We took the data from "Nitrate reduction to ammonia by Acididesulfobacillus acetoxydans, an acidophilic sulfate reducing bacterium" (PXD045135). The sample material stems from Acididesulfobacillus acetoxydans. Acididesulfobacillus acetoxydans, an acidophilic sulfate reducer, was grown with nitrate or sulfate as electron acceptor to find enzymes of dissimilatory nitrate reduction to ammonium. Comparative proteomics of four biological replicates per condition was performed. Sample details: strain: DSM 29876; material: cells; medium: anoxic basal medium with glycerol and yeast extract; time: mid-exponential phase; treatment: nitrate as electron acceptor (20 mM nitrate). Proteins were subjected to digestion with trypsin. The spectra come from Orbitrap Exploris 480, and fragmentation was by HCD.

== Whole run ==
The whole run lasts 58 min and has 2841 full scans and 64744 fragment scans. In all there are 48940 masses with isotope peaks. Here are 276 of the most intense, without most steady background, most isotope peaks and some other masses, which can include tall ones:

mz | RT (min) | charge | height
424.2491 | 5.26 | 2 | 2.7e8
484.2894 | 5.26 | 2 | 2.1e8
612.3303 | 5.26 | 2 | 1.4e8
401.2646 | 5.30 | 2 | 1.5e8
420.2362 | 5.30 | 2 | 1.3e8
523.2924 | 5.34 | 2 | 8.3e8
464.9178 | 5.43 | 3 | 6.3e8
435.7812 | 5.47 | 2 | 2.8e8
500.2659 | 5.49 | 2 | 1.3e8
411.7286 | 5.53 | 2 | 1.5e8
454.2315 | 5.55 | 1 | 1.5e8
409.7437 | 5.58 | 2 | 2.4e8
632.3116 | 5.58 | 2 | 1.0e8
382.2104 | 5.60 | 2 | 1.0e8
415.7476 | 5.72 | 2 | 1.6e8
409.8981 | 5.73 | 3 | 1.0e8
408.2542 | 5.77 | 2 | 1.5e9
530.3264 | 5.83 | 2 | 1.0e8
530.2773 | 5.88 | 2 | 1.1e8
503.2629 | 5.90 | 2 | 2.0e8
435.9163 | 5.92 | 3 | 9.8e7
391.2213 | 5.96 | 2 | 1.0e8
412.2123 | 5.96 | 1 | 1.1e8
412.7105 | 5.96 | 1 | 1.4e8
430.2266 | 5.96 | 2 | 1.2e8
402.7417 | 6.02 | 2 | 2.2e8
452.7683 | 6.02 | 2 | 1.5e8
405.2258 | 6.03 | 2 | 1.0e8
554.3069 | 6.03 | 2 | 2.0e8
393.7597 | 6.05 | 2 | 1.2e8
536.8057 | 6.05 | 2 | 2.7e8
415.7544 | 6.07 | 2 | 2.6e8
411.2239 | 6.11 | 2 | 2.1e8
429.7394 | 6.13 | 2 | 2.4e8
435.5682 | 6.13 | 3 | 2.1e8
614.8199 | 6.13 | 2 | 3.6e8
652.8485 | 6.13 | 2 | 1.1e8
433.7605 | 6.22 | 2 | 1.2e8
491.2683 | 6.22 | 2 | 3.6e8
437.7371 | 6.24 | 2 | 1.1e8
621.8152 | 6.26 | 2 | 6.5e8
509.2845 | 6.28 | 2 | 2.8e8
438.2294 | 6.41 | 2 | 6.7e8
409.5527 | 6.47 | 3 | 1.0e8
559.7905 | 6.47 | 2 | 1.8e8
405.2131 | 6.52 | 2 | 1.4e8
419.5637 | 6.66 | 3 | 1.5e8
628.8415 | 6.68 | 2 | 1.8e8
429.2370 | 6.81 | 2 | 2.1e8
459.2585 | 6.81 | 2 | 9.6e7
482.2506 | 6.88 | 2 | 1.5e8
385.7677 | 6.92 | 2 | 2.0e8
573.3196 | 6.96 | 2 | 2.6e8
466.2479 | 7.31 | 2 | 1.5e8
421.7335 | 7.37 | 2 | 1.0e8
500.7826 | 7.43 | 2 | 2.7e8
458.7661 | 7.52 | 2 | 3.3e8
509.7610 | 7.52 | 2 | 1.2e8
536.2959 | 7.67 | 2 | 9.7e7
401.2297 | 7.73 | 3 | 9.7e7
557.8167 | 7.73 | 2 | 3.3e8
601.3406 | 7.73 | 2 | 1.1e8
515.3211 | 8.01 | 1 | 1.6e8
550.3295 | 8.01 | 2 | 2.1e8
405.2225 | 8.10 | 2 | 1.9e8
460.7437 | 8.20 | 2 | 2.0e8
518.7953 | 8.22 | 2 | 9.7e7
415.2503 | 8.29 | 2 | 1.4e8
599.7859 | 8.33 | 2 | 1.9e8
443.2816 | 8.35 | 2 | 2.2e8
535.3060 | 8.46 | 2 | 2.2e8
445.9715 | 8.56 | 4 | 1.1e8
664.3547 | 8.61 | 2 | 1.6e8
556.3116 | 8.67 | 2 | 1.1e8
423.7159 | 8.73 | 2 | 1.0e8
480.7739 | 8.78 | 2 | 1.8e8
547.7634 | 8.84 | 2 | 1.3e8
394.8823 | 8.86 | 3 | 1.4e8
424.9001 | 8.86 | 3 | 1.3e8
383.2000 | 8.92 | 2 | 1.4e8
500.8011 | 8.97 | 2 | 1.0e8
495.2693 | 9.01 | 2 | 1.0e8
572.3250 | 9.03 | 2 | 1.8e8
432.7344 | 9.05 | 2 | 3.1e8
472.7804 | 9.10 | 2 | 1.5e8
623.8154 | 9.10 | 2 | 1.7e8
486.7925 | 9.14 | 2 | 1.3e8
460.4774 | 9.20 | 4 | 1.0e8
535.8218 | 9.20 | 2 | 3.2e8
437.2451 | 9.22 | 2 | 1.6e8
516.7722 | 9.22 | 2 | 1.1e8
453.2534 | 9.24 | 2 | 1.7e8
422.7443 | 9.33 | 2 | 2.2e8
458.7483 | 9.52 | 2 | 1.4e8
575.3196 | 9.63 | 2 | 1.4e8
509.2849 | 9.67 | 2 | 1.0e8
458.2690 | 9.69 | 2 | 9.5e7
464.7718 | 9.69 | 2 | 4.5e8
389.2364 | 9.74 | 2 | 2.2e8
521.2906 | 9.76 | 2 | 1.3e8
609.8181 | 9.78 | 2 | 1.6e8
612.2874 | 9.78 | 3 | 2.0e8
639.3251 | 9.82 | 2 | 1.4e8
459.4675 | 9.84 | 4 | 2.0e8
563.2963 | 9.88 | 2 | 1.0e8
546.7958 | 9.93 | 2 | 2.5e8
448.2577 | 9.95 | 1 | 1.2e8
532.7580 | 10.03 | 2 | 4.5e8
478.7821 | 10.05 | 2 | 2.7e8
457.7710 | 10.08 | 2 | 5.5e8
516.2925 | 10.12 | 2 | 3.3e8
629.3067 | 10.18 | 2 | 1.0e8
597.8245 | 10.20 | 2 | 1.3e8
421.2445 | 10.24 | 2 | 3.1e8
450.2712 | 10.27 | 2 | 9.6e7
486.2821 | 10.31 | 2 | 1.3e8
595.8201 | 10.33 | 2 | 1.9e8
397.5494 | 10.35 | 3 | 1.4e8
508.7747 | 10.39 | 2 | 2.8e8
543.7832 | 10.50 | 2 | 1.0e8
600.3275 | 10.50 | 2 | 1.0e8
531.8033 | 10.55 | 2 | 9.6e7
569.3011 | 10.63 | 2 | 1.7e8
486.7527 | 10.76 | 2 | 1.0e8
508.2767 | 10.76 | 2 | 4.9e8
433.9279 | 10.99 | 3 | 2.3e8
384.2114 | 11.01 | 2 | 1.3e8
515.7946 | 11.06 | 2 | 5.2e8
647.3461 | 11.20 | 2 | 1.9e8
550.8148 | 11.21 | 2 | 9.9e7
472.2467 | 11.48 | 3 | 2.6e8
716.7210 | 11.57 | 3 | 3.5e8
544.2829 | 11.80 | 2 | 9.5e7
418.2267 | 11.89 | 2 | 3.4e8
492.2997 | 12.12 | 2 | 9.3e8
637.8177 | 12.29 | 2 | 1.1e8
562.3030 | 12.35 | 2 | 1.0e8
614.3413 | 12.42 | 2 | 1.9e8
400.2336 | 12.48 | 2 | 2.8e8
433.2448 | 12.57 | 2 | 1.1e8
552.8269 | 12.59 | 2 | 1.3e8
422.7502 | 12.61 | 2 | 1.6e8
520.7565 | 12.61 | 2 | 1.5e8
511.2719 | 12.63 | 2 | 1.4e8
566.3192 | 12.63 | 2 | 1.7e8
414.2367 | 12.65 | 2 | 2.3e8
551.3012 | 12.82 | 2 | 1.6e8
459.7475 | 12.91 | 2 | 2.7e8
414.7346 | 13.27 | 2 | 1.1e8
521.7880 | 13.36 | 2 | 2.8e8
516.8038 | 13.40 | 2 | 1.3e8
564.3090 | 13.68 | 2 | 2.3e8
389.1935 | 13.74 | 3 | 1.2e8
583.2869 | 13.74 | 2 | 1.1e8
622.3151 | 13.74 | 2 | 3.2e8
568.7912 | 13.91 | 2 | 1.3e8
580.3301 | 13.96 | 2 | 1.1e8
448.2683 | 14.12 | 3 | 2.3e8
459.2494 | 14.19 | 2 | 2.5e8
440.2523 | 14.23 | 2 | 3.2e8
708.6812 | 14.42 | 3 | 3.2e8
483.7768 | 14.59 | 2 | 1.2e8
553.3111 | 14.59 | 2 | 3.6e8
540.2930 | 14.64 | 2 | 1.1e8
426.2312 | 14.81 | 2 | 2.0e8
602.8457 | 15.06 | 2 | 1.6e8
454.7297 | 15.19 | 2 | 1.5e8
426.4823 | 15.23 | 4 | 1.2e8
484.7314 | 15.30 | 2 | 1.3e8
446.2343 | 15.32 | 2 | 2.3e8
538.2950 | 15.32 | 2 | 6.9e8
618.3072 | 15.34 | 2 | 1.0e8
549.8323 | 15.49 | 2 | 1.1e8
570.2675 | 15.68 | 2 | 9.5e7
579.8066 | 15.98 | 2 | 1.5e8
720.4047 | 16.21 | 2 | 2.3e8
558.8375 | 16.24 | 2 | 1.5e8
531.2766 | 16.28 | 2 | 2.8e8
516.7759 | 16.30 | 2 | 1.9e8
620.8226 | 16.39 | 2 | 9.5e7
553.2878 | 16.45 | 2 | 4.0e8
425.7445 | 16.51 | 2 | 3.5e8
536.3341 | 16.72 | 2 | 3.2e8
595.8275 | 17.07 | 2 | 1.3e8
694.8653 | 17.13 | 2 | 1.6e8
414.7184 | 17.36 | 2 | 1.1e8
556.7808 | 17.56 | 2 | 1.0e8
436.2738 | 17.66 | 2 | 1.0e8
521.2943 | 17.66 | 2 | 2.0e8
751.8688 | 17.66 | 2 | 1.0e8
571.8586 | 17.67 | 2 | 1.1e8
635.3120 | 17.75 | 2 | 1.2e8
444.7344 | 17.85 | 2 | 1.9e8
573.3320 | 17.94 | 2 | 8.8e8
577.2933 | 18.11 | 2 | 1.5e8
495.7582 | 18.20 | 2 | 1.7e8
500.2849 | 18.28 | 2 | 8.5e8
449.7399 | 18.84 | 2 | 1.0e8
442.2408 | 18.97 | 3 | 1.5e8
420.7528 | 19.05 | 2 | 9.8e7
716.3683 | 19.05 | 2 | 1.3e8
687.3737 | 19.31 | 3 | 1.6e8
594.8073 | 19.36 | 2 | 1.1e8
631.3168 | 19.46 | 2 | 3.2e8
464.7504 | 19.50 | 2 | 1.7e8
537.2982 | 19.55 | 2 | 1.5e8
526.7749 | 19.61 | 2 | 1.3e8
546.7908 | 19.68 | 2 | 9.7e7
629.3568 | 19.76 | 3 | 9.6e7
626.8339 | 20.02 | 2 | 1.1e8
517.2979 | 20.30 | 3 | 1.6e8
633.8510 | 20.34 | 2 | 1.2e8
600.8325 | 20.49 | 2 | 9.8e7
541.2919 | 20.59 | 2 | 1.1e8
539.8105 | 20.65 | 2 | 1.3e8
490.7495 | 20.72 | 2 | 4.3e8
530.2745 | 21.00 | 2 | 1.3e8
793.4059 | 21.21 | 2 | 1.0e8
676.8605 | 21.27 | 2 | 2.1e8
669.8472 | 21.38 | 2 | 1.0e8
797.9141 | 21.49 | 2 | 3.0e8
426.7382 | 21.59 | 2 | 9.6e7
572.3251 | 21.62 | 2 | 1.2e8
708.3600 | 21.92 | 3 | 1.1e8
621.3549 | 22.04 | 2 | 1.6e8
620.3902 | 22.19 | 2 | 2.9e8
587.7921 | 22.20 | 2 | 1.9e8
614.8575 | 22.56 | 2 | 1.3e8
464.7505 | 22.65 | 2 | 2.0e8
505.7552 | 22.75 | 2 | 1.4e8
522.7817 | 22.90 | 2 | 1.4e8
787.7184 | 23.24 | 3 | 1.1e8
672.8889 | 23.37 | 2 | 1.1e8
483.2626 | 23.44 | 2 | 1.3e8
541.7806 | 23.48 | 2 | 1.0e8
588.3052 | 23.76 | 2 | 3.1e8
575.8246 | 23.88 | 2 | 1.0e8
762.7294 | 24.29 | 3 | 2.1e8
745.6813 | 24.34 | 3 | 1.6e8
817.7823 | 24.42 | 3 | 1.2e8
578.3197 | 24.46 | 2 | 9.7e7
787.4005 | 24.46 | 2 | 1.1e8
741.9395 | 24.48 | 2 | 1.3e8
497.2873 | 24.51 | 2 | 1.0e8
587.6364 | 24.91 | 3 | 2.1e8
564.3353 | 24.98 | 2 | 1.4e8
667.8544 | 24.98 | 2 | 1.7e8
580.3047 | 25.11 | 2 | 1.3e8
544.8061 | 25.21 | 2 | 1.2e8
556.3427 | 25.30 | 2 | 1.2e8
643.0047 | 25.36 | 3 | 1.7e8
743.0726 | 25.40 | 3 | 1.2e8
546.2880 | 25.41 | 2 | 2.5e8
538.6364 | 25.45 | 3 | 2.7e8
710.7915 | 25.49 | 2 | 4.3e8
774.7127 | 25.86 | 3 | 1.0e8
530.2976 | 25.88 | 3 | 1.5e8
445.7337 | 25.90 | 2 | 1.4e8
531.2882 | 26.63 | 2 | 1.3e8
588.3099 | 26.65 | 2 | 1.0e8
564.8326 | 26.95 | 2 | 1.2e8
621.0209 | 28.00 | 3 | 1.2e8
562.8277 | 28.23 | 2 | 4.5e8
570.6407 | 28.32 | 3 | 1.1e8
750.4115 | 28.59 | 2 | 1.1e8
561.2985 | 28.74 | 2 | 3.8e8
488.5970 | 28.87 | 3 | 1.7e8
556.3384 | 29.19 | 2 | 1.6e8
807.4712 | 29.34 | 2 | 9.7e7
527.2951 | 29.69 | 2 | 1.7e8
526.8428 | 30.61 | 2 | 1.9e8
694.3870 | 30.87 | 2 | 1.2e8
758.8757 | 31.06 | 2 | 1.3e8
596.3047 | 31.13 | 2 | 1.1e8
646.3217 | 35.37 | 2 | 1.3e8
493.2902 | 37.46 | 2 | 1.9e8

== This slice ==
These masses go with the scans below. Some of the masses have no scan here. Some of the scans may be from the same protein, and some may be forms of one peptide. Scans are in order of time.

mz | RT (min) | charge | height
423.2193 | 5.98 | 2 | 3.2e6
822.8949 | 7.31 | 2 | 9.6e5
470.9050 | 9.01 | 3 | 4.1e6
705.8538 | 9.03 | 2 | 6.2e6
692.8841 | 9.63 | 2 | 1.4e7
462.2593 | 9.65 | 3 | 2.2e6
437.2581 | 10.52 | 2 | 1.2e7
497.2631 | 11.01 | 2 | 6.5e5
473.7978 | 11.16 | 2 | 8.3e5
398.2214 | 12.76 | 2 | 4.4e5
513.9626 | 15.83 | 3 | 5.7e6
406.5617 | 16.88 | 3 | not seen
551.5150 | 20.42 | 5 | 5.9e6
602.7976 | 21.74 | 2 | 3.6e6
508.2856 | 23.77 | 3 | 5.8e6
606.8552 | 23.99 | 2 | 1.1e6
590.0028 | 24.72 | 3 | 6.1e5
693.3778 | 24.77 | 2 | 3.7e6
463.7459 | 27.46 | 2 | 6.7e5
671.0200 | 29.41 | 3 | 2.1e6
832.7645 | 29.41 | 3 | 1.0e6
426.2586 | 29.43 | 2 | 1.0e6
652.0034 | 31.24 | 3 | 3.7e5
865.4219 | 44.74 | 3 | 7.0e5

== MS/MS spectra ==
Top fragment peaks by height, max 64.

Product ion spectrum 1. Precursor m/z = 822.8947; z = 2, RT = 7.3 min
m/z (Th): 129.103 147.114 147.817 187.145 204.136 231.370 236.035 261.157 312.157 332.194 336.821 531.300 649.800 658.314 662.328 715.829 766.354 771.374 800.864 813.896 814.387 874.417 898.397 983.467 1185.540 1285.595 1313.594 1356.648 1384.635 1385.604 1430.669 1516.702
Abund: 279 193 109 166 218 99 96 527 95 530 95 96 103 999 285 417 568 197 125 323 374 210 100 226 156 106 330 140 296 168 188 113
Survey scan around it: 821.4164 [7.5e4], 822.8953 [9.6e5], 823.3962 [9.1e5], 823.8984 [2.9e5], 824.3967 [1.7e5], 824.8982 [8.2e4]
Plausible peptides:
1. ITDGGGGGRPDMAQAGGK (99%)
Annotated peaks:
129.103: y(1)-H2O
147.114: y(1)
187.145: a(2)
204.136: y(2)
261.157: y(3)
312.157: b(3)-H2O
332.194: y(4)
531.300: y(6)
649.800: y(15)-NH3 2+
658.314: y(15) 2+
662.328: y(7)
715.829: y(16) 2+
766.354: y(17) 2+
771.374: b(9)
813.896: p-H2O 2+
814.387: p-NH3 2+
874.417: y(9)
983.467: b(11)
1185.540: b(13)
1285.595: a(14)
1313.594: b(14)
1356.648: a(15)
1384.635: b(15)
1430.669: y(16)

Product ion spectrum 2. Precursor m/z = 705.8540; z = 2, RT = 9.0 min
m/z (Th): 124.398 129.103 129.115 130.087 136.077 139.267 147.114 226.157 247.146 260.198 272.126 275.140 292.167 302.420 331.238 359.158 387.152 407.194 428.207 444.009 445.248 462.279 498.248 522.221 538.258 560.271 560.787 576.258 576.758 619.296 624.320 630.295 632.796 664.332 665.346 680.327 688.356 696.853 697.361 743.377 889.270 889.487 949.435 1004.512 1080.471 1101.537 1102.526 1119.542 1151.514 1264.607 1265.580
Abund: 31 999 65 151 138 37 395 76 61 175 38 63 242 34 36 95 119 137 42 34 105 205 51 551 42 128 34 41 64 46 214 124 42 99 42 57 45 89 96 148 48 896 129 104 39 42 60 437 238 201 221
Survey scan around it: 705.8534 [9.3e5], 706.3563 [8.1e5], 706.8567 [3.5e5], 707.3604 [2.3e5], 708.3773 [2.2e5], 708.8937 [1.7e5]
Plausible peptides:
1. YKDDPKSDMALK (99%)
Annotated peaks:
129.103: y(1)-H2O
130.087: y(1)-NH3
136.077: immonium Y
147.114: y(1)
226.157: internal PK
260.198: y(2)
275.140: b(2)-NH3
292.167: b(2)
331.238: y(3)
359.158: internal KDD
407.194: b(3)
445.248: y(8) 2+
462.279: y(4)
522.221: b(4)
560.271: y(10) 2+
576.258: b(10) 2+
624.320: y(11) 2+
630.295: internal PKSDMA
632.796: b(11) 2+
664.332: y(6)
696.853: p-H2O 2+
697.361: p-H2O 2+ M+1
889.487: y(8)
949.435: b(8)
1004.512: y(9)
1080.471: b(9)
1101.537: y(10)-H2O
1102.526: y(10)-NH3
1119.542: y(10)
1151.514: b(10)
1264.607: b(11)

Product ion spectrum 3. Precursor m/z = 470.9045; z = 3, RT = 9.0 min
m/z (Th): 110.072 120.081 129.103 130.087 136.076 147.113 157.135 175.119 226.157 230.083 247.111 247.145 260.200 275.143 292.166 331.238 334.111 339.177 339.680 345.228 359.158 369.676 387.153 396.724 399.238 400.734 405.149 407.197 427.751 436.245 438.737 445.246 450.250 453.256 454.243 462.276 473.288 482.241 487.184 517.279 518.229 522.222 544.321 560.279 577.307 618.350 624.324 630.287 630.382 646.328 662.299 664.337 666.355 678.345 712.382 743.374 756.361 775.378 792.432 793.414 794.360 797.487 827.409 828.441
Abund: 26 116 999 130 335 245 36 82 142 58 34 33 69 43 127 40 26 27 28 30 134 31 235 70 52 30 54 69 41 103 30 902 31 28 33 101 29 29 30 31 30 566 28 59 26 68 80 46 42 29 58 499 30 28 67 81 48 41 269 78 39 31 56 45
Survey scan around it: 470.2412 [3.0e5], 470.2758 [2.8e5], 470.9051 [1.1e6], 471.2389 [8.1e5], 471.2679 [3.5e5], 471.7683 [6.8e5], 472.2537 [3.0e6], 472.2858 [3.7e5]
The same neutral mass as scan 2, in a different charge state and at about the same time. Shared peaks include scan 2's y(1), y(2), y(3), y(4), y(6), y(8) 2+, y(10) 2+ and y(11) 2+.
Plausible peptides:
1. YKDDPKSDMALK (99%)
Annotated peaks:
129.103: y(1)-H2O
130.087: y(1)-NH3
136.076: immonium Y
147.113: y(1)
226.157: internal PK
260.200: y(2)
275.143: b(2)-NH3
292.166: b(2)
331.238: y(3)
334.111: internal SDM
359.158: internal KDD
396.724: y(7) 2+
405.149: internal SDMA
407.197: b(3)
436.245: y(8)-H2O 2+
445.246: y(8) 2+
462.276: y(4)
522.222: b(4)
560.279: y(10) 2+
577.307: y(5)
624.324: y(11) 2+
646.328: y(6)-H2O
664.337: y(6)
792.432: y(7)

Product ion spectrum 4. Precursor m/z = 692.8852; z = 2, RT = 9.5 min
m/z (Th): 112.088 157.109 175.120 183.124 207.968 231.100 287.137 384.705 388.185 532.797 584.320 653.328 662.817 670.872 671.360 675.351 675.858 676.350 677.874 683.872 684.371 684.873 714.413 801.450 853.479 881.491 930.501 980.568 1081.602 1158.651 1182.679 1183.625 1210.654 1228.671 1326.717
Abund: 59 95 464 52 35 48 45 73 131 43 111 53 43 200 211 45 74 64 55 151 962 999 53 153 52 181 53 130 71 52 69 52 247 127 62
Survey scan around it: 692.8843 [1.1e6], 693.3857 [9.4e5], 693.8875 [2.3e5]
Plausible peptides:
1. RAVQESPIVTER (99%)
Annotated peaks:
112.088: immonium R-NH3
157.109: y(1)-H2O
175.120: y(1)
231.100: internal TE
287.137: y(2)-NH3
384.705: b(7) 2+
388.185: y(3)-NH3
532.797: b(10)-NH3 2+
584.320: b(5)
653.328: b(6)-H2O
671.360: b(6)
683.872: p-H2O 2+
684.371: p-NH3 2+
684.873: p-NH3 2+ M+1
714.413: y(6)
801.450: y(7)
881.491: b(8)
930.501: y(8)
980.568: b(9)
1081.602: b(10)
1210.654: b(11)
1228.671: y(11)

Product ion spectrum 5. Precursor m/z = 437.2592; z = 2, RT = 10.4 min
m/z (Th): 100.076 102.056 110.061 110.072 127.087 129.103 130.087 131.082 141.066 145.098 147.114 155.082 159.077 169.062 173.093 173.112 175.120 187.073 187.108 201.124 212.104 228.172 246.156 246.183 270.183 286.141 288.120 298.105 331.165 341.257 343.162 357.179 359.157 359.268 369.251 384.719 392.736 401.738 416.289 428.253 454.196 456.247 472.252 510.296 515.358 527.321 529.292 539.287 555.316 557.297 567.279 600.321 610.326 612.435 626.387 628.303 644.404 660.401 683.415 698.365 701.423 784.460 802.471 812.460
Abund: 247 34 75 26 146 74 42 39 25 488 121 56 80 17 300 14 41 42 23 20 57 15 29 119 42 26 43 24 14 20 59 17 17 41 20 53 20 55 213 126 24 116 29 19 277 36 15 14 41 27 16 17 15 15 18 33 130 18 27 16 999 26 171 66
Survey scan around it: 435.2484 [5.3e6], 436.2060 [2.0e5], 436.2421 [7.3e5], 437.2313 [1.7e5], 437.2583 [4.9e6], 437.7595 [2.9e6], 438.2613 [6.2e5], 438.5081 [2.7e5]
Plausible peptides:
1. ATGEVGLVK (99%)
Annotated peaks:
102.056: immonium E
129.103: y(1)-H2O
130.087: y(1)-NH3
131.082: internal TG-CO
141.066: internal TG-H2O
145.098: a(2)
147.114: y(1)
155.082: b(2)-H2O
159.077: internal TG
169.062: internal GE-H2O
173.093: b(2)
187.073: internal GE
212.104: b(3)-H2O
228.172: y(2)-H2O
246.183: y(2)
270.183: internal VGL
286.141: internal GEV
288.120: internal TGE
331.165: a(4)
341.257: y(3)-H2O
343.162: internal GEVG
359.157: b(4)
359.268: y(3)
369.251: internal VGLV
392.736: y(8)-H2O 2+
401.738: y(8) 2+
416.289: y(4)
428.253: p-H2O 2+
515.358: y(5)
610.326: b(7)-H2O
626.387: y(6)-H2O
644.404: y(6)
683.415: y(7)-H2O
701.423: y(7)
784.460: y(8)-H2O
802.471: y(8)

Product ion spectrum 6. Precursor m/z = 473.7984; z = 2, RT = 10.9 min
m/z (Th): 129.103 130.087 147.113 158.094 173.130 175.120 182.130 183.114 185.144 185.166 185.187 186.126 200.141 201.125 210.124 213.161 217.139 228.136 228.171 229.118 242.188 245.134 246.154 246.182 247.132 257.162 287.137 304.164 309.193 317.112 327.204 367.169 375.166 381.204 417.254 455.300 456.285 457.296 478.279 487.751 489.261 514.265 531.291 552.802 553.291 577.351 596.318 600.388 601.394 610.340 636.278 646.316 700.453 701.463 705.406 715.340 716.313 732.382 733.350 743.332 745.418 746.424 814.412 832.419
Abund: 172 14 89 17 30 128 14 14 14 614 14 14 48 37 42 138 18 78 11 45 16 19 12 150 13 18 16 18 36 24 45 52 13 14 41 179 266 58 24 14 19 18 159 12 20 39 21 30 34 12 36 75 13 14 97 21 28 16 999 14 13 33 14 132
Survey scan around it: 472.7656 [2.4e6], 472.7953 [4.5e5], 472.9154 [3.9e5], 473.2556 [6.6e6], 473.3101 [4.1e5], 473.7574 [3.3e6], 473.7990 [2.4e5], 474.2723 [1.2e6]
Plausible peptides:
1. LKQVGFVR (90%)
Annotated peaks:
158.094: y(1)-NH3
175.120: y(1)
242.188: b(2)
257.162: y(2)-NH3
417.254: y(7) 2+
478.279: y(4)
577.351: y(5)
705.406: y(6)
Looks chimeric with: LVSDNLER, 2+, precursor 473.26. Ions: b(2) 213.161, y(2) 304.164, y(4) 531.291, y(5) 646.316, y(6) 733.350, y(7) 832.419

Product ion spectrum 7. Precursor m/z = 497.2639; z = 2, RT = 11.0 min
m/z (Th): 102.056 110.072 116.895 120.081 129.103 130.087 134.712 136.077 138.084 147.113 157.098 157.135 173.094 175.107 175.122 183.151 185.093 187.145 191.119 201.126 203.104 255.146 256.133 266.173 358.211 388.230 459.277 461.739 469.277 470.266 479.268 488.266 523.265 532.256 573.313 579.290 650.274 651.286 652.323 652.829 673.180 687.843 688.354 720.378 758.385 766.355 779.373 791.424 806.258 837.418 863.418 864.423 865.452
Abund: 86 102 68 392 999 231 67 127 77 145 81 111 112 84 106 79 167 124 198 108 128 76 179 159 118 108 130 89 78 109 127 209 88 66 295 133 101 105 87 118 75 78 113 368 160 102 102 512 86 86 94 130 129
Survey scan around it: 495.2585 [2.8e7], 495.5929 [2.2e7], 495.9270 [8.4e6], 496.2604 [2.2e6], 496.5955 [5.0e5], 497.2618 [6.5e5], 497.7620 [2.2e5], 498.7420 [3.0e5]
Plausible peptides:
1. TTAFNAVNR (99%)
Annotated peaks:
120.081: immonium F
175.107: a(2)
175.122: y(1)
185.093: b(2)-H2O
203.104: b(2)
256.133: b(3)-H2O
388.230: y(3)
459.277: y(4)
488.266: p-H2O 2+
573.313: y(5)
720.378: y(6)
791.424: y(7)

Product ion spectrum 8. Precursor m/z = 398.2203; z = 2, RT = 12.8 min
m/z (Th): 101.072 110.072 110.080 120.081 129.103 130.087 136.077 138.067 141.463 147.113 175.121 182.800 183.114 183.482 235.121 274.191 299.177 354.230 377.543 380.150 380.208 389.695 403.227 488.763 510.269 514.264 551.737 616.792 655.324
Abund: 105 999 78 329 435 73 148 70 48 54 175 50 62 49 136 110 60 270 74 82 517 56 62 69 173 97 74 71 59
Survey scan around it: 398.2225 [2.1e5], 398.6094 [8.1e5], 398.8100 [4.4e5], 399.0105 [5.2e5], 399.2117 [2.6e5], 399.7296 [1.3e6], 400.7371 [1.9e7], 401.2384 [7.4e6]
Plausible peptides: none found

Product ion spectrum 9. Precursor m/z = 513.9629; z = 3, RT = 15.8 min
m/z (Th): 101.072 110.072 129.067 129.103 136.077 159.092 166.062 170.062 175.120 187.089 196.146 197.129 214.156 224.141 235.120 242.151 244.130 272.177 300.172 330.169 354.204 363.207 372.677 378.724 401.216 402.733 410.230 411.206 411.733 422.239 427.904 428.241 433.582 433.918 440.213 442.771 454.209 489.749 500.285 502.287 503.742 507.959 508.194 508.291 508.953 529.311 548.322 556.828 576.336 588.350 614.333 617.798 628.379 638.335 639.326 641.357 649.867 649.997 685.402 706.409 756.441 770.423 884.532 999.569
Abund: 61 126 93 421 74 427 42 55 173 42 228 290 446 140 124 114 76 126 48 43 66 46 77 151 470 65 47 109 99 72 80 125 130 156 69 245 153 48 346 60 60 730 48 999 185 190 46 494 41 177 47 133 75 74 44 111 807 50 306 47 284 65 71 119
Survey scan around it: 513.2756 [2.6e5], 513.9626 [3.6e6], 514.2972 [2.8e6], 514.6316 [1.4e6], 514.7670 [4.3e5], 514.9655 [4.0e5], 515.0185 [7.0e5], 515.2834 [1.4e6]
Plausible peptides:
1. QIWLDKAGVKPER (99%)
Annotated peaks:
101.072: a(1)
129.067: internal AG
159.092: immonium W
175.120: y(1)
214.156: a(2)
224.141: b(2)-H2O
242.151: b(2)
244.130: internal DK
272.177: internal IW-CO
300.172: internal IW
378.724: y(7) 2+
401.216: y(3)
411.206: b(3)-NH3
428.241: b(7) 2+
433.582: y(11) 3+
433.918: y(11) 3+ M+1
442.771: y(8) 2+
500.285: y(9) 2+
507.959: p-H2O 3+
508.291: p-NH3 3+
529.311: y(4)
556.828: y(10) 2+
628.379: y(5)
638.335: b(5)-H2O
641.357: y(11)-NH3 2+
649.867: y(11) 2+
685.402: y(6)
706.409: y(12) 2+
756.441: y(7)
884.532: y(8)
999.569: y(9)

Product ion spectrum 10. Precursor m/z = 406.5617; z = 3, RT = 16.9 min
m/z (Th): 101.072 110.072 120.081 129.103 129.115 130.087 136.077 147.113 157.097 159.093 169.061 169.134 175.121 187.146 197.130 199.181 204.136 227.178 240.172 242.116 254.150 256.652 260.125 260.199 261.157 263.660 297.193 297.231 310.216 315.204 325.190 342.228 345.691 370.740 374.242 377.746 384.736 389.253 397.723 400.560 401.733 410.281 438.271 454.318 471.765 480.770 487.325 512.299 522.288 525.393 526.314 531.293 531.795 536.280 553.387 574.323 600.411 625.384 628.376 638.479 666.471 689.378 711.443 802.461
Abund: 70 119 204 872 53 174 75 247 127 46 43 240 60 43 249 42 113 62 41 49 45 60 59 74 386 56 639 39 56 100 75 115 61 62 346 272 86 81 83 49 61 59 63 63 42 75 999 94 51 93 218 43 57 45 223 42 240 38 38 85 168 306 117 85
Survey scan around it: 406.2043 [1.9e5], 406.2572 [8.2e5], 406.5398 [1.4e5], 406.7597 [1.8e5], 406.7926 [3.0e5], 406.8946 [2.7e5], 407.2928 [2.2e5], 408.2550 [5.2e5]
Plausible peptides:
1. GVTGTIYHTLR (99%)
Annotated peaks:
110.072: immonium H
129.103: a(2)
129.115: immonium R
136.077: immonium Y
157.097: b(2)
175.121: y(1)
242.116: internal TGT-H2O
260.125: internal TGT
263.660: y(4) 2+
389.253: y(3)
400.560: p-H2O 3+
401.733: y(6) 2+
471.765: y(8)-H2O 2+
480.770: y(8) 2+
522.288: b(10) 2+
526.314: y(4)
531.293: y(9) 2+
531.795: y(9) 2+ M+1
689.378: y(5)
802.461: y(6)

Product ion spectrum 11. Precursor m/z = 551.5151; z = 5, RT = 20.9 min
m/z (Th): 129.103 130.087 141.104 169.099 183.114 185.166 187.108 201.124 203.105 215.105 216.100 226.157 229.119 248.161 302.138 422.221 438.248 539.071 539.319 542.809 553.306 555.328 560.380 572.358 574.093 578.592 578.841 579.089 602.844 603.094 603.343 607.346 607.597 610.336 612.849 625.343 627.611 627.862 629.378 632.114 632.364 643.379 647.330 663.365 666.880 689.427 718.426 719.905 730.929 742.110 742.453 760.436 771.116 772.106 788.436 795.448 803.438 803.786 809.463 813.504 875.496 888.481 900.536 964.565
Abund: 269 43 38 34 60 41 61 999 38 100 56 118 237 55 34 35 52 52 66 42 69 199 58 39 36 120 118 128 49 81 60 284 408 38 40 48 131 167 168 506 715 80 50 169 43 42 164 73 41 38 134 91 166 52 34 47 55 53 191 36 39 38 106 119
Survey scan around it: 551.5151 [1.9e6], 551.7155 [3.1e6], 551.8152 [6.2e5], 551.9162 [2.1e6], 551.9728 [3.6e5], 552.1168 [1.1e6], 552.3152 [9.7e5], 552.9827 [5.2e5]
Plausible peptides:
1. IFFPSLKYYRLASIAEKLHLDTK (45%)
2. another sequence or form (55%)
Annotated peaks:
129.103: y(1)-H2O
130.087: y(1)-NH3
248.161: y(2)
627.862: y(11) 2+
663.365: y(12) 2+
719.905: y(13) 2+

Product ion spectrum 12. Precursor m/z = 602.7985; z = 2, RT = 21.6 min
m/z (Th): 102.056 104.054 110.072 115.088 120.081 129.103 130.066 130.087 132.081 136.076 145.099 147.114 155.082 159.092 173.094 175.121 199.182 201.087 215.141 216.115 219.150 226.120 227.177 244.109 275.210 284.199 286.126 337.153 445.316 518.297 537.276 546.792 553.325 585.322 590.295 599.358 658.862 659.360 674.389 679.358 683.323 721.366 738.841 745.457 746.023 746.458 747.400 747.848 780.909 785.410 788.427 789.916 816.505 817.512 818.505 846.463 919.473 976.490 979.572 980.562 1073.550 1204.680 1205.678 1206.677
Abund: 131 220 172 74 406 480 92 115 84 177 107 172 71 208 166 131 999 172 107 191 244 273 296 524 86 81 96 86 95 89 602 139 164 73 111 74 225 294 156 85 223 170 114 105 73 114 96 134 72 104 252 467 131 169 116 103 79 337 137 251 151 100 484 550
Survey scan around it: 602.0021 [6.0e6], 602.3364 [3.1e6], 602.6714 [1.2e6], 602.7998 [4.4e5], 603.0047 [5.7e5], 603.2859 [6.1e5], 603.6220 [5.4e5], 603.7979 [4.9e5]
Plausible peptides:
1. MPGMNGVETLR (99%)
Annotated peaks:
102.056: immonium E
104.054: immonium M
175.121: y(1)
286.126: b(3)
518.297: y(4)
537.276: y(10) 2+
599.358: y(5)-H2O
674.389: y(6)
788.427: y(7)
919.473: y(8)
976.490: y(9)
1073.550: y(10)
Looks chimeric with: LLGWEPQYAGKDGLKK, 3+, precursor 601.67. Ions: y(1) 147.114, b(2) 227.177, y(2) 275.210, b(3) 284.199, y(4) 445.316, y(7) 745.457, y(8) 816.505, y(11) 1204.680

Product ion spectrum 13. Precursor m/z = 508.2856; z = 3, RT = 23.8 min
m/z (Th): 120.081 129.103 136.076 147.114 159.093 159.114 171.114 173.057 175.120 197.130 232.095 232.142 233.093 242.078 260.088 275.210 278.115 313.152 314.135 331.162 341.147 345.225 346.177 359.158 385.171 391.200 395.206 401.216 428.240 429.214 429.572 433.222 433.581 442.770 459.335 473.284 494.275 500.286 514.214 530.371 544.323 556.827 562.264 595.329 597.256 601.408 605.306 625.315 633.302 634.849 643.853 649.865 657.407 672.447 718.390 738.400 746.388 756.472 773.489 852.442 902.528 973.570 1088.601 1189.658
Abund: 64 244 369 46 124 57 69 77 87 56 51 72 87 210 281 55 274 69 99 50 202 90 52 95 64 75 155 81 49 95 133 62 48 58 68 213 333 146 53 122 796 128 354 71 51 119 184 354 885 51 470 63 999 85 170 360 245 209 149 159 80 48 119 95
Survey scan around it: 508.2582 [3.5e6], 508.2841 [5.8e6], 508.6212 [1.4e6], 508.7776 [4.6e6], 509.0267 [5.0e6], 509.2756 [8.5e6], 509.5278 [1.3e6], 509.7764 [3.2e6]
Compared with scan 9, this peptide measures about 17.03 Da lighter. Shared peaks include scan 9's y(1), y(3), y(8) 2+, y(9) 2+, y(10) 2+, y(11) 2+ and y(11) 3+.
Plausible peptides:
1. (-17.03)-QIWLDKAGVKPER (90%)
Annotated peaks:
159.093: immonium W
175.120: y(1)
197.130: a(2)
401.216: y(3)
433.581: y(11) 3+
442.770: y(8) 2+
500.286: y(9) 2+
556.827: y(10) 2+
649.865: y(11) 2+
Looks chimeric with: RFEEALPTDAETAAAALKK, 4+, precursor 508.78. Ions: y(1) 147.114, y(2) 275.210, b(3) 433.222, y(5) 530.371, b(4) 562.264, y(6) 601.408, b(5) 633.302, y(7) 672.447, b(6) 746.388, y(8) 773.489, y(9) 902.528, y(10) 973.570, y(11) 1088.601

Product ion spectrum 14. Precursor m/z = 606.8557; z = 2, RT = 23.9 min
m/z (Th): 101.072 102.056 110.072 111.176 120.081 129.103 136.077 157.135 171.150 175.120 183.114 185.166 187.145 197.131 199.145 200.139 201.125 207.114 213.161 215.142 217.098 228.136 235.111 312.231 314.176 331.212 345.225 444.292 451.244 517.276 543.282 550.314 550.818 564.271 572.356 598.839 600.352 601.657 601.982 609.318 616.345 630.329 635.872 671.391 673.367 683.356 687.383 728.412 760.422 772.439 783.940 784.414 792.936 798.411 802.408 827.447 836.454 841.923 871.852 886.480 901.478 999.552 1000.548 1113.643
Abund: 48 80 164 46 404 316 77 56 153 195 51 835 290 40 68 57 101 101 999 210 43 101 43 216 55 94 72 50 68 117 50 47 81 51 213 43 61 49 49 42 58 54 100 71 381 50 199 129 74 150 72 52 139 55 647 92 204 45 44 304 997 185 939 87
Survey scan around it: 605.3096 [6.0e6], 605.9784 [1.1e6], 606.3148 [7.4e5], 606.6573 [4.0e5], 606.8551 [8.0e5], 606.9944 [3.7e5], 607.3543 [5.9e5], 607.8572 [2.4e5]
Plausible peptides:
1. VLVVDDQLGVR (99%)
Annotated peaks:
101.072: immonium Q
171.150: internal VV-CO
175.120: y(1)
185.166: a(2)
199.145: internal VV
213.161: b(2)
312.231: b(3)
331.212: y(3)
444.292: y(4)
451.244: y(8) 2+
572.356: y(5)
687.383: y(6)
802.408: y(7)
901.478: y(8)
1000.548: y(9)
1113.643: y(10)
Looks chimeric with: TIINVGVGDAVR, 2+, precursor 607.35. Ions: b(2) 215.142, y(3) 345.225, y(5) 517.276, y(6) 616.345, y(7) 673.367, y(8) 772.439, y(9) 886.480

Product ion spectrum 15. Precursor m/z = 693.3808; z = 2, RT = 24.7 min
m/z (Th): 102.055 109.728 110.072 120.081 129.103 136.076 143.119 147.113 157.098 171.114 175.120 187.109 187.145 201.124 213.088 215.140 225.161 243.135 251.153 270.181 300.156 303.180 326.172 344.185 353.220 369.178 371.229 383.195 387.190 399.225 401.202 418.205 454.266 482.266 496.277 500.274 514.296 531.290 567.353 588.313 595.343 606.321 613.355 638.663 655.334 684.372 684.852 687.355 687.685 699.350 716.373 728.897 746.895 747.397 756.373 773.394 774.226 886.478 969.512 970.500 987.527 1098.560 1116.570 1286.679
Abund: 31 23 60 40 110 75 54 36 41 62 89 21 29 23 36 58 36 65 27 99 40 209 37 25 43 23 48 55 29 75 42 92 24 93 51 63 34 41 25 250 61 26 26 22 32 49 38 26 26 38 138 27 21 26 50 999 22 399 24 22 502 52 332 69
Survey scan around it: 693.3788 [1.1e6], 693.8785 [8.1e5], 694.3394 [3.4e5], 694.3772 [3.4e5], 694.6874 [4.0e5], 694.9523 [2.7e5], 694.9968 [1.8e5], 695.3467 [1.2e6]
Plausible peptides:
1. VGIETLGQGIDGAR (99%)
Annotated peaks:
102.055: immonium E
129.103: a(2)
143.119: internal GI-CO
157.098: b(2)
171.114: internal GI
175.120: y(1)
187.145: internal TL-CO
215.140: internal TL
243.135: internal IE
270.181: b(3)
300.156: internal GIE
303.180: y(3)
326.172: internal IET-H2O
344.185: internal IET
371.229: a(4)
399.225: b(4)
401.202: internal GIET
418.205: y(4)
482.266: b(5)-H2O
500.274: b(5)
531.290: y(5)
588.313: y(6)
595.343: b(6)-H2O
606.321: y(12)-H2O 2+
613.355: b(6)
684.372: p-H2O 2+
699.350: y(7)-NH3
716.373: y(7)
756.373: y(8)-NH3
773.394: y(8)
886.478: y(9)
969.512: y(10)-H2O
970.500: y(10)-NH3
987.527: y(10)
1098.560: y(11)-H2O
1116.570: y(11)
1286.679: y(13)

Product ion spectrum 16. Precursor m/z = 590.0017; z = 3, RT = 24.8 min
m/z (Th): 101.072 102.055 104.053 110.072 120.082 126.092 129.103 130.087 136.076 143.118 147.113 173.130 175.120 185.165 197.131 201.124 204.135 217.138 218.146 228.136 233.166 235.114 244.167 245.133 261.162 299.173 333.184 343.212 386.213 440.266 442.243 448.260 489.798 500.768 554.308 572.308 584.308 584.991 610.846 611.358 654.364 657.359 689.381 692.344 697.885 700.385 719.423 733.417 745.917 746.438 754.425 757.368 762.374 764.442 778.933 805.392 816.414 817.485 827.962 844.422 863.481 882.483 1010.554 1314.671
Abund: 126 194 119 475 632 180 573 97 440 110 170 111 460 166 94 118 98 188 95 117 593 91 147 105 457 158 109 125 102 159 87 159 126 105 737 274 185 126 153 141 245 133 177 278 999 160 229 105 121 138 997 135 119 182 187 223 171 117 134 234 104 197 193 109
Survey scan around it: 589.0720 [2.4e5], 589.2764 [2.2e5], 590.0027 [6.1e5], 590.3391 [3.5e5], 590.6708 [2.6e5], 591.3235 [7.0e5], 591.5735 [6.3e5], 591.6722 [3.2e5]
Plausible peptides:
1. LFLSSLPVATHVRGDR (99%)
Annotated peaks:
110.072: immonium H
120.082: immonium F
173.130: internal LS-CO
175.120: y(1)
197.131: internal PV
201.124: internal LS
233.166: a(2)
261.162: b(2)
554.308: y(10) 2+
610.846: y(11) 2+
654.364: y(12) 2+
689.381: y(13)-NH3 2+
697.885: y(13) 2+
745.917: y(14)-NH3 2+
754.425: y(14) 2+
827.962: y(15) 2+
1010.554: y(9)

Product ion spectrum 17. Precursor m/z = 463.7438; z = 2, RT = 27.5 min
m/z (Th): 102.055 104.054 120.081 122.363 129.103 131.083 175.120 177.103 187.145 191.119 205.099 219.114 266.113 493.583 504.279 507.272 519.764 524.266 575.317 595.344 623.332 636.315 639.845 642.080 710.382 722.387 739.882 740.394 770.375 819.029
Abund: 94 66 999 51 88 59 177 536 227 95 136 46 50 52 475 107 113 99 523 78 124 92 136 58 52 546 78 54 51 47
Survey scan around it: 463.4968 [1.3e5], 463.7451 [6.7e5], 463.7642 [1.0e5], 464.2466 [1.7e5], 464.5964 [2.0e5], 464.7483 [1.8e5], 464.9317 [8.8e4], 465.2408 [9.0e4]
Plausible peptides:
1. GFFASLER (99%)
Annotated peaks:
102.055: immonium E
120.081: immonium F
175.120: y(1)
177.103: a(2)
191.119: internal FA-CO
205.099: b(2)
219.114: internal FA
504.279: y(4)
575.317: y(5)
722.387: y(6)

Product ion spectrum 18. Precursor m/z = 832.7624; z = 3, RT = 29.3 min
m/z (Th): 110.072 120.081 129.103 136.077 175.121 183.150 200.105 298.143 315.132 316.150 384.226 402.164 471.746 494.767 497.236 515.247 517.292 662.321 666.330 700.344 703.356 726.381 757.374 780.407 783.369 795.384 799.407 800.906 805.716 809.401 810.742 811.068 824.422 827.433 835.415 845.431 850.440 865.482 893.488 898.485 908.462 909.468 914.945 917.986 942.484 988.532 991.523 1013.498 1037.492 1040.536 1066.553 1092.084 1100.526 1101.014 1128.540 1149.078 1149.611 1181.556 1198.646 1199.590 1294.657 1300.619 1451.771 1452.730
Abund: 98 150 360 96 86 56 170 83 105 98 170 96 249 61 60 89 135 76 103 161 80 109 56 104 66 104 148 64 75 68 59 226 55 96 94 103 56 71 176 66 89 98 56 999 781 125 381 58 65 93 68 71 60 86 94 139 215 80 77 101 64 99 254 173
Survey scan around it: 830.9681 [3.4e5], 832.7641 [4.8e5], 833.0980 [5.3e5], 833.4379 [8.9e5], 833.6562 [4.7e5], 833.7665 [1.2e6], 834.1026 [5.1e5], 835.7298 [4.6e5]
Plausible peptides:
1. AQDSLFPGTKPQGNIPAAADWVGR (90%)
Annotated peaks:
120.081: immonium F
175.121: y(1)
200.105: b(2)
298.143: internal DSL-H2O
315.132: b(3)
316.150: internal DSL
384.226: internal PGTK
402.164: b(4)
471.746: y(9) 2+
497.236: b(5)-H2O
515.247: b(5)
517.292: y(4)
662.321: b(6)
703.356: y(6)
726.381: y(14) 2+
757.374: y(7)-NH3
845.431: y(8)
909.468: y(18)-NH3 2+
917.986: y(18) 2+
942.484: y(9)
991.523: y(19) 2+
Looks chimeric with: KGIKFQNGDPLTADDVVYTFNR, 3+, precursor 833.43. Ions: y(5) 700.344, y(7) 898.485, b(9) 988.532, y(9) 1128.540, y(11) 1300.619

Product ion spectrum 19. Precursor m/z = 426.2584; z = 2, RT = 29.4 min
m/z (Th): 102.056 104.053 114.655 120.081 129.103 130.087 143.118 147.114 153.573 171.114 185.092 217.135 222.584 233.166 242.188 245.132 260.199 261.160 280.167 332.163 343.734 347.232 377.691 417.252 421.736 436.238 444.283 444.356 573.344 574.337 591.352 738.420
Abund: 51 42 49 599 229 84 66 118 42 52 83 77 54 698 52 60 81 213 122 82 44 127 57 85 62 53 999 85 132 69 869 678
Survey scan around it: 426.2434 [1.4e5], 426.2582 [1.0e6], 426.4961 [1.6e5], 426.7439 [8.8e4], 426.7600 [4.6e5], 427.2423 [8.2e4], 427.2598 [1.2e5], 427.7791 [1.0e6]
Plausible peptides:
1. IFFPSLK (99%)
Annotated peaks:
120.081: immonium F
129.103: y(1)-H2O
130.087: y(1)-NH3
147.114: y(1)
185.092: internal PS
233.166: a(2)
242.188: y(2)-H2O
260.199: y(2)
261.160: b(2)
332.163: internal FPS
347.232: y(3)
417.252: p-H2O 2+
444.283: y(4)
573.344: y(5)-H2O
591.352: y(5)
738.420: y(6)

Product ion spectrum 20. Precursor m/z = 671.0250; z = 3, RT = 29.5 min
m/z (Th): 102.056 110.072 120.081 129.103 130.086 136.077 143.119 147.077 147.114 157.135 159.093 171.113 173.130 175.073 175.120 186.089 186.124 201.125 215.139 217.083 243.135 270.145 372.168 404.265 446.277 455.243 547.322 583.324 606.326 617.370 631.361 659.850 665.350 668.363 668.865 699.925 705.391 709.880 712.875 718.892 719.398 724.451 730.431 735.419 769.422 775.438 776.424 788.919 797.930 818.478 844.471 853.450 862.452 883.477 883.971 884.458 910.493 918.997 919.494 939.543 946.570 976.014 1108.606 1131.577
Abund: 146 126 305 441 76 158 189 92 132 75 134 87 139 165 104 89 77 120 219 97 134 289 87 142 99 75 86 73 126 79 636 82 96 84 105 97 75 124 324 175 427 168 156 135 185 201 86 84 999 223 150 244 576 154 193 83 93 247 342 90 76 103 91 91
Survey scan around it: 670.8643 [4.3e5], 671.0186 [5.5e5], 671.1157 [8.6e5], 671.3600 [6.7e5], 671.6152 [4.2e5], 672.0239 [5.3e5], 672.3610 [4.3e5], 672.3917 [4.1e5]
Plausible peptides:
1. SSLEGLSEDFKVLSDKTR (99%)
Annotated peaks:
102.056: immonium E
120.081: immonium F
147.077: a(2)
173.130: internal SL-CO
175.073: b(2)
175.120: y(1)
201.125: internal SL
215.139: internal LE-CO
217.083: internal SE
243.135: internal LE
270.145: b(3)-H2O
404.265: y(3)
547.322: y(9) 2+
606.326: y(5)
665.350: p-NH3 3+
712.875: y(12) 2+
719.398: y(6)
769.422: y(13) 2+
788.919: y(14)-H2O 2+
797.930: y(14) 2+
818.478: y(7)
853.450: y(15)-H2O 2+
862.452: y(15) 2+
910.493: y(16)-NH3 2+
918.997: y(16) 2+
919.494: y(16) 2+ M+1
946.570: y(8)
Looks chimeric with: GIFHKDKLPNGQTLTDANVGQWIK, 4+, precursor 670.86. Ions: y(1) 147.114, b(2) 171.113, y(3) 446.277, b(4) 455.243, y(5) 631.361, y(6) 730.431, y(7) 844.471, b(8) 939.543

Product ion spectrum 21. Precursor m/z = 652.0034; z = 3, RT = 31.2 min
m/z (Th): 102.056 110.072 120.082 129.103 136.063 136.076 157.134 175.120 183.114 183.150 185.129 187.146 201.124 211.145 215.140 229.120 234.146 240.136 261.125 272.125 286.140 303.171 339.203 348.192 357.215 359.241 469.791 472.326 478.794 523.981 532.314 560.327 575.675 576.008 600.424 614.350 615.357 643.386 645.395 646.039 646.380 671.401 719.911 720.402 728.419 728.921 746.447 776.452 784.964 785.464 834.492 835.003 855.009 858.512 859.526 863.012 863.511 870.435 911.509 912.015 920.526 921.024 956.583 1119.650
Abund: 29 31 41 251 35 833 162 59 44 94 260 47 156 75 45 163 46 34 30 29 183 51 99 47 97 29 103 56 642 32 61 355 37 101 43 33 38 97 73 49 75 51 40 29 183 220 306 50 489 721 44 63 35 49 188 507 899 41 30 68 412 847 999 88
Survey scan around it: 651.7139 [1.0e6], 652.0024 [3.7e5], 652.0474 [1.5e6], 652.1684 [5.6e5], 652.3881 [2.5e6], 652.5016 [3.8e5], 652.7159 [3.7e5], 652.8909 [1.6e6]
Plausible peptides: unidentified

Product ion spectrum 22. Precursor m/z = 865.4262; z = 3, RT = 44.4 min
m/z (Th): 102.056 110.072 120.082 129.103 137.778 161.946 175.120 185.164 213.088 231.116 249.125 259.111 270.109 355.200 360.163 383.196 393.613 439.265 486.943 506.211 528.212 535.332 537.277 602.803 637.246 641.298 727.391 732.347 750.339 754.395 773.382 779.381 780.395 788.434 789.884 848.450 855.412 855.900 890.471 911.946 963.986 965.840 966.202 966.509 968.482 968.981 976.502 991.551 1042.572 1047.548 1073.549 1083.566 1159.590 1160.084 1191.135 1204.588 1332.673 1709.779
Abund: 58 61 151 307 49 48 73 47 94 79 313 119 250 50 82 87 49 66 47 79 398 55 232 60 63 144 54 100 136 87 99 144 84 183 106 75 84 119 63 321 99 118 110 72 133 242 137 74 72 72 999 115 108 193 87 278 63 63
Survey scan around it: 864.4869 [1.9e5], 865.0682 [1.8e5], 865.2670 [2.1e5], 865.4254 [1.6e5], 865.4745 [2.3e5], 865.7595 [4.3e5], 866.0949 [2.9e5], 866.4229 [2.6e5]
Compared with scan 12, the neutral mass is about 1389.67 Da heavier. The peaks in common include scan 12's y(1), y(7), y(9), y(10) and y(10) 2+.
Plausible peptides:
1. EFGPDLILMDMKMPGMNGVETLR (99%)
Annotated peaks:
102.056: a(1)
120.082: immonium F
175.120: y(1)
213.088: internal PD
249.125: a(2)
259.111: b(2)-H2O
270.109: internal GPD
360.163: internal LMD
383.196: internal GPDL
506.211: internal MDMK
528.212: b(5)-H2O
537.277: y(10) 2+
602.803: y(11) 2+
641.298: b(6)-H2O
754.395: b(7)-H2O
788.434: y(7)
789.884: y(14) 2+
855.412: y(15) 2+
911.946: y(16) 2+
968.482: y(17) 2+
968.981: y(17) 2+ M+1
976.502: y(9)
1073.549: y(10)
1159.590: y(21) 2+
1160.084: y(21) 2+ M+1
1204.588: y(11)
1332.673: y(12)
1709.779: y(15)

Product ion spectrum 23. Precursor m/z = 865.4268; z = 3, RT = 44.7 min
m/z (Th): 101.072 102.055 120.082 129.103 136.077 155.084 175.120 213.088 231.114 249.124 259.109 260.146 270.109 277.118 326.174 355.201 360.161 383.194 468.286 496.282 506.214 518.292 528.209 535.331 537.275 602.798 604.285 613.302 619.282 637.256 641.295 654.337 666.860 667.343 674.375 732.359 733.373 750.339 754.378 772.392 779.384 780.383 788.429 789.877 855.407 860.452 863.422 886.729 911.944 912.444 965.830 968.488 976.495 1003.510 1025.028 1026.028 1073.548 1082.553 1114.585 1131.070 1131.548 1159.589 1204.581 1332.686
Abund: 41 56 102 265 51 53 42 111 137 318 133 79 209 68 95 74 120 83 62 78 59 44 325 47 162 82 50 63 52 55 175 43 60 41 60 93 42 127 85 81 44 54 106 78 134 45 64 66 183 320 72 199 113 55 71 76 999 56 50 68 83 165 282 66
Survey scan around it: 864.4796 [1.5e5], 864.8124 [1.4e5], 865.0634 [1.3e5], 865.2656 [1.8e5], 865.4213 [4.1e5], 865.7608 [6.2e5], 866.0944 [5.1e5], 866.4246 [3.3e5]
Same precursor as scan 22 and at about the same time. Recurring here: scan 22's y(11), y(11) 2+, y(12), y(14) 2+, y(15) 2+, y(16) 2+, y(17) 2+ and y(21) 2+.
Plausible peptides:
1. EFGPDLILMDMKMPGMNGVETLR (99%)
Annotated peaks:
102.055: a(1)
120.082: immonium F
155.084: internal GP
175.120: y(1)
213.088: internal PD
249.124: a(2)
259.109: b(2)-H2O
260.146: internal MK
270.109: internal GPD
277.118: b(2)
326.174: internal PDL
360.161: internal LMD
383.194: internal GPDL
506.214: internal MDMK
518.292: y(4)
528.209: b(5)-H2O
537.275: y(10) 2+
602.798: y(11) 2+
641.295: b(6)-H2O
732.359: y(13) 2+
754.378: b(7)-H2O
772.392: b(7)
788.429: y(7)
789.877: y(14) 2+
855.407: y(15) 2+
911.944: y(16) 2+
912.444: y(16) 2+ M+1
968.488: y(17) 2+
976.495: y(9)
1025.028: y(18) 2+
1073.548: y(10)
1082.553: y(19) 2+
1131.070: y(20) 2+
1131.548: b(10)
1159.589: y(21) 2+
1204.581: y(11)
1332.686: y(12)

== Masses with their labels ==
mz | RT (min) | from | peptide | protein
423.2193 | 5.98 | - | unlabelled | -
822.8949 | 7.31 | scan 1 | ITDGGGGGRPDMAQAGGK | alaS
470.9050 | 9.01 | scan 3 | YKDDPKSDMALK | alaS
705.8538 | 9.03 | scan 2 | YKDDPKSDMALK | alaS
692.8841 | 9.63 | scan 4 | RAVQESPIVTER | alaS
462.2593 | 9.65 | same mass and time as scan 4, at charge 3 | RAVQESPIVTER | alaS
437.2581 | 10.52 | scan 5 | ATGEVGLVK | alaS
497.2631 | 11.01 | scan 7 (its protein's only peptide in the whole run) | TTAFNAVNR | Uncharacterized protein (A0A8S0XX15) (rests on one peptide)
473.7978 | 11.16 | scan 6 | LKQVGFVR | HTH ArsR-type DNA-binding domain protein (A0A8S0WNY9)
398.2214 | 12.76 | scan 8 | unlabelled | -
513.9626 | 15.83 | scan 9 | QIWLDKAGVKPER | alaS
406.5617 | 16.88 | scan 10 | GVTGTIYHTLR | alaS
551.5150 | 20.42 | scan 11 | IFFPSLKYYRLASIAEKLHLDTK (only a guess) | dinG, if the peptide is right
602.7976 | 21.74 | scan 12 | MPGMNGVETLR | Stage 0 sporulation protein A homolog (A0A8S0VVL3)
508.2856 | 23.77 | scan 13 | (-17.03)-QIWLDKAGVKPER | alaS
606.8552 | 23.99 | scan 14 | VLVVDDQLGVR | Stage 0 sporulation protein A homolog (A0A8S0VVL3)
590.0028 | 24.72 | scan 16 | LFLSSLPVATHVRGDR | dinG
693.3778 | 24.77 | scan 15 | VGIETLGQGIDGAR | dinG
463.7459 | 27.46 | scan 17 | GFFASLER | dinG
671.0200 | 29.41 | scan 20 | SSLEGLSEDFKVLSDKTR | HTH ArsR-type DNA-binding domain protein (A0A8S0WNY9)
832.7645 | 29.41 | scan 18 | AQDSLFPGTKPQGNIPAAADWVGR | dinG
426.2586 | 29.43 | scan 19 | IFFPSLK | dinG
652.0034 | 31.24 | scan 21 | unlabelled | -
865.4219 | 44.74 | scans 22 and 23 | EFGPDLILMDMKMPGMNGVETLR | Stage 0 sporulation protein A homolog (A0A8S0VVL3)

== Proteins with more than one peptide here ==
- Scans 1, 2, 3, 4, 5, 9, 10 and 13: 6 peptides of Alanine--tRNA ligase (alaS, A0A8S0WYL7). These scans cover residues 134-146, 260-271, 436-447, 525-535, 672-680 and 837-854 of its 875 residues.
- Scans 6 and 20: 2 peptides of HTH ArsR-type DNA-binding domain protein (DEACI_1475, A0A8S0WNY9). These scans cover residues 5-22 and 57-64 of its 115 residues.
- Scans 12, 14, 22 and 23: 3 peptides of Stage 0 sporulation protein A homolog (DEACI_0380, A0A8S0VVL3). These scans cover residues 4-14 and 43-65 of its 128 residues.
- Scans 15, 16, 17, 18 and 19: 5 peptides of 3'-5' exonuclease DinG (dinG, A0A8S0XBF6). These scans cover residues 114-120, 182-189, 209-232, 762-775 and 884-899 of its 932 residues. Scan 11 may belong here too.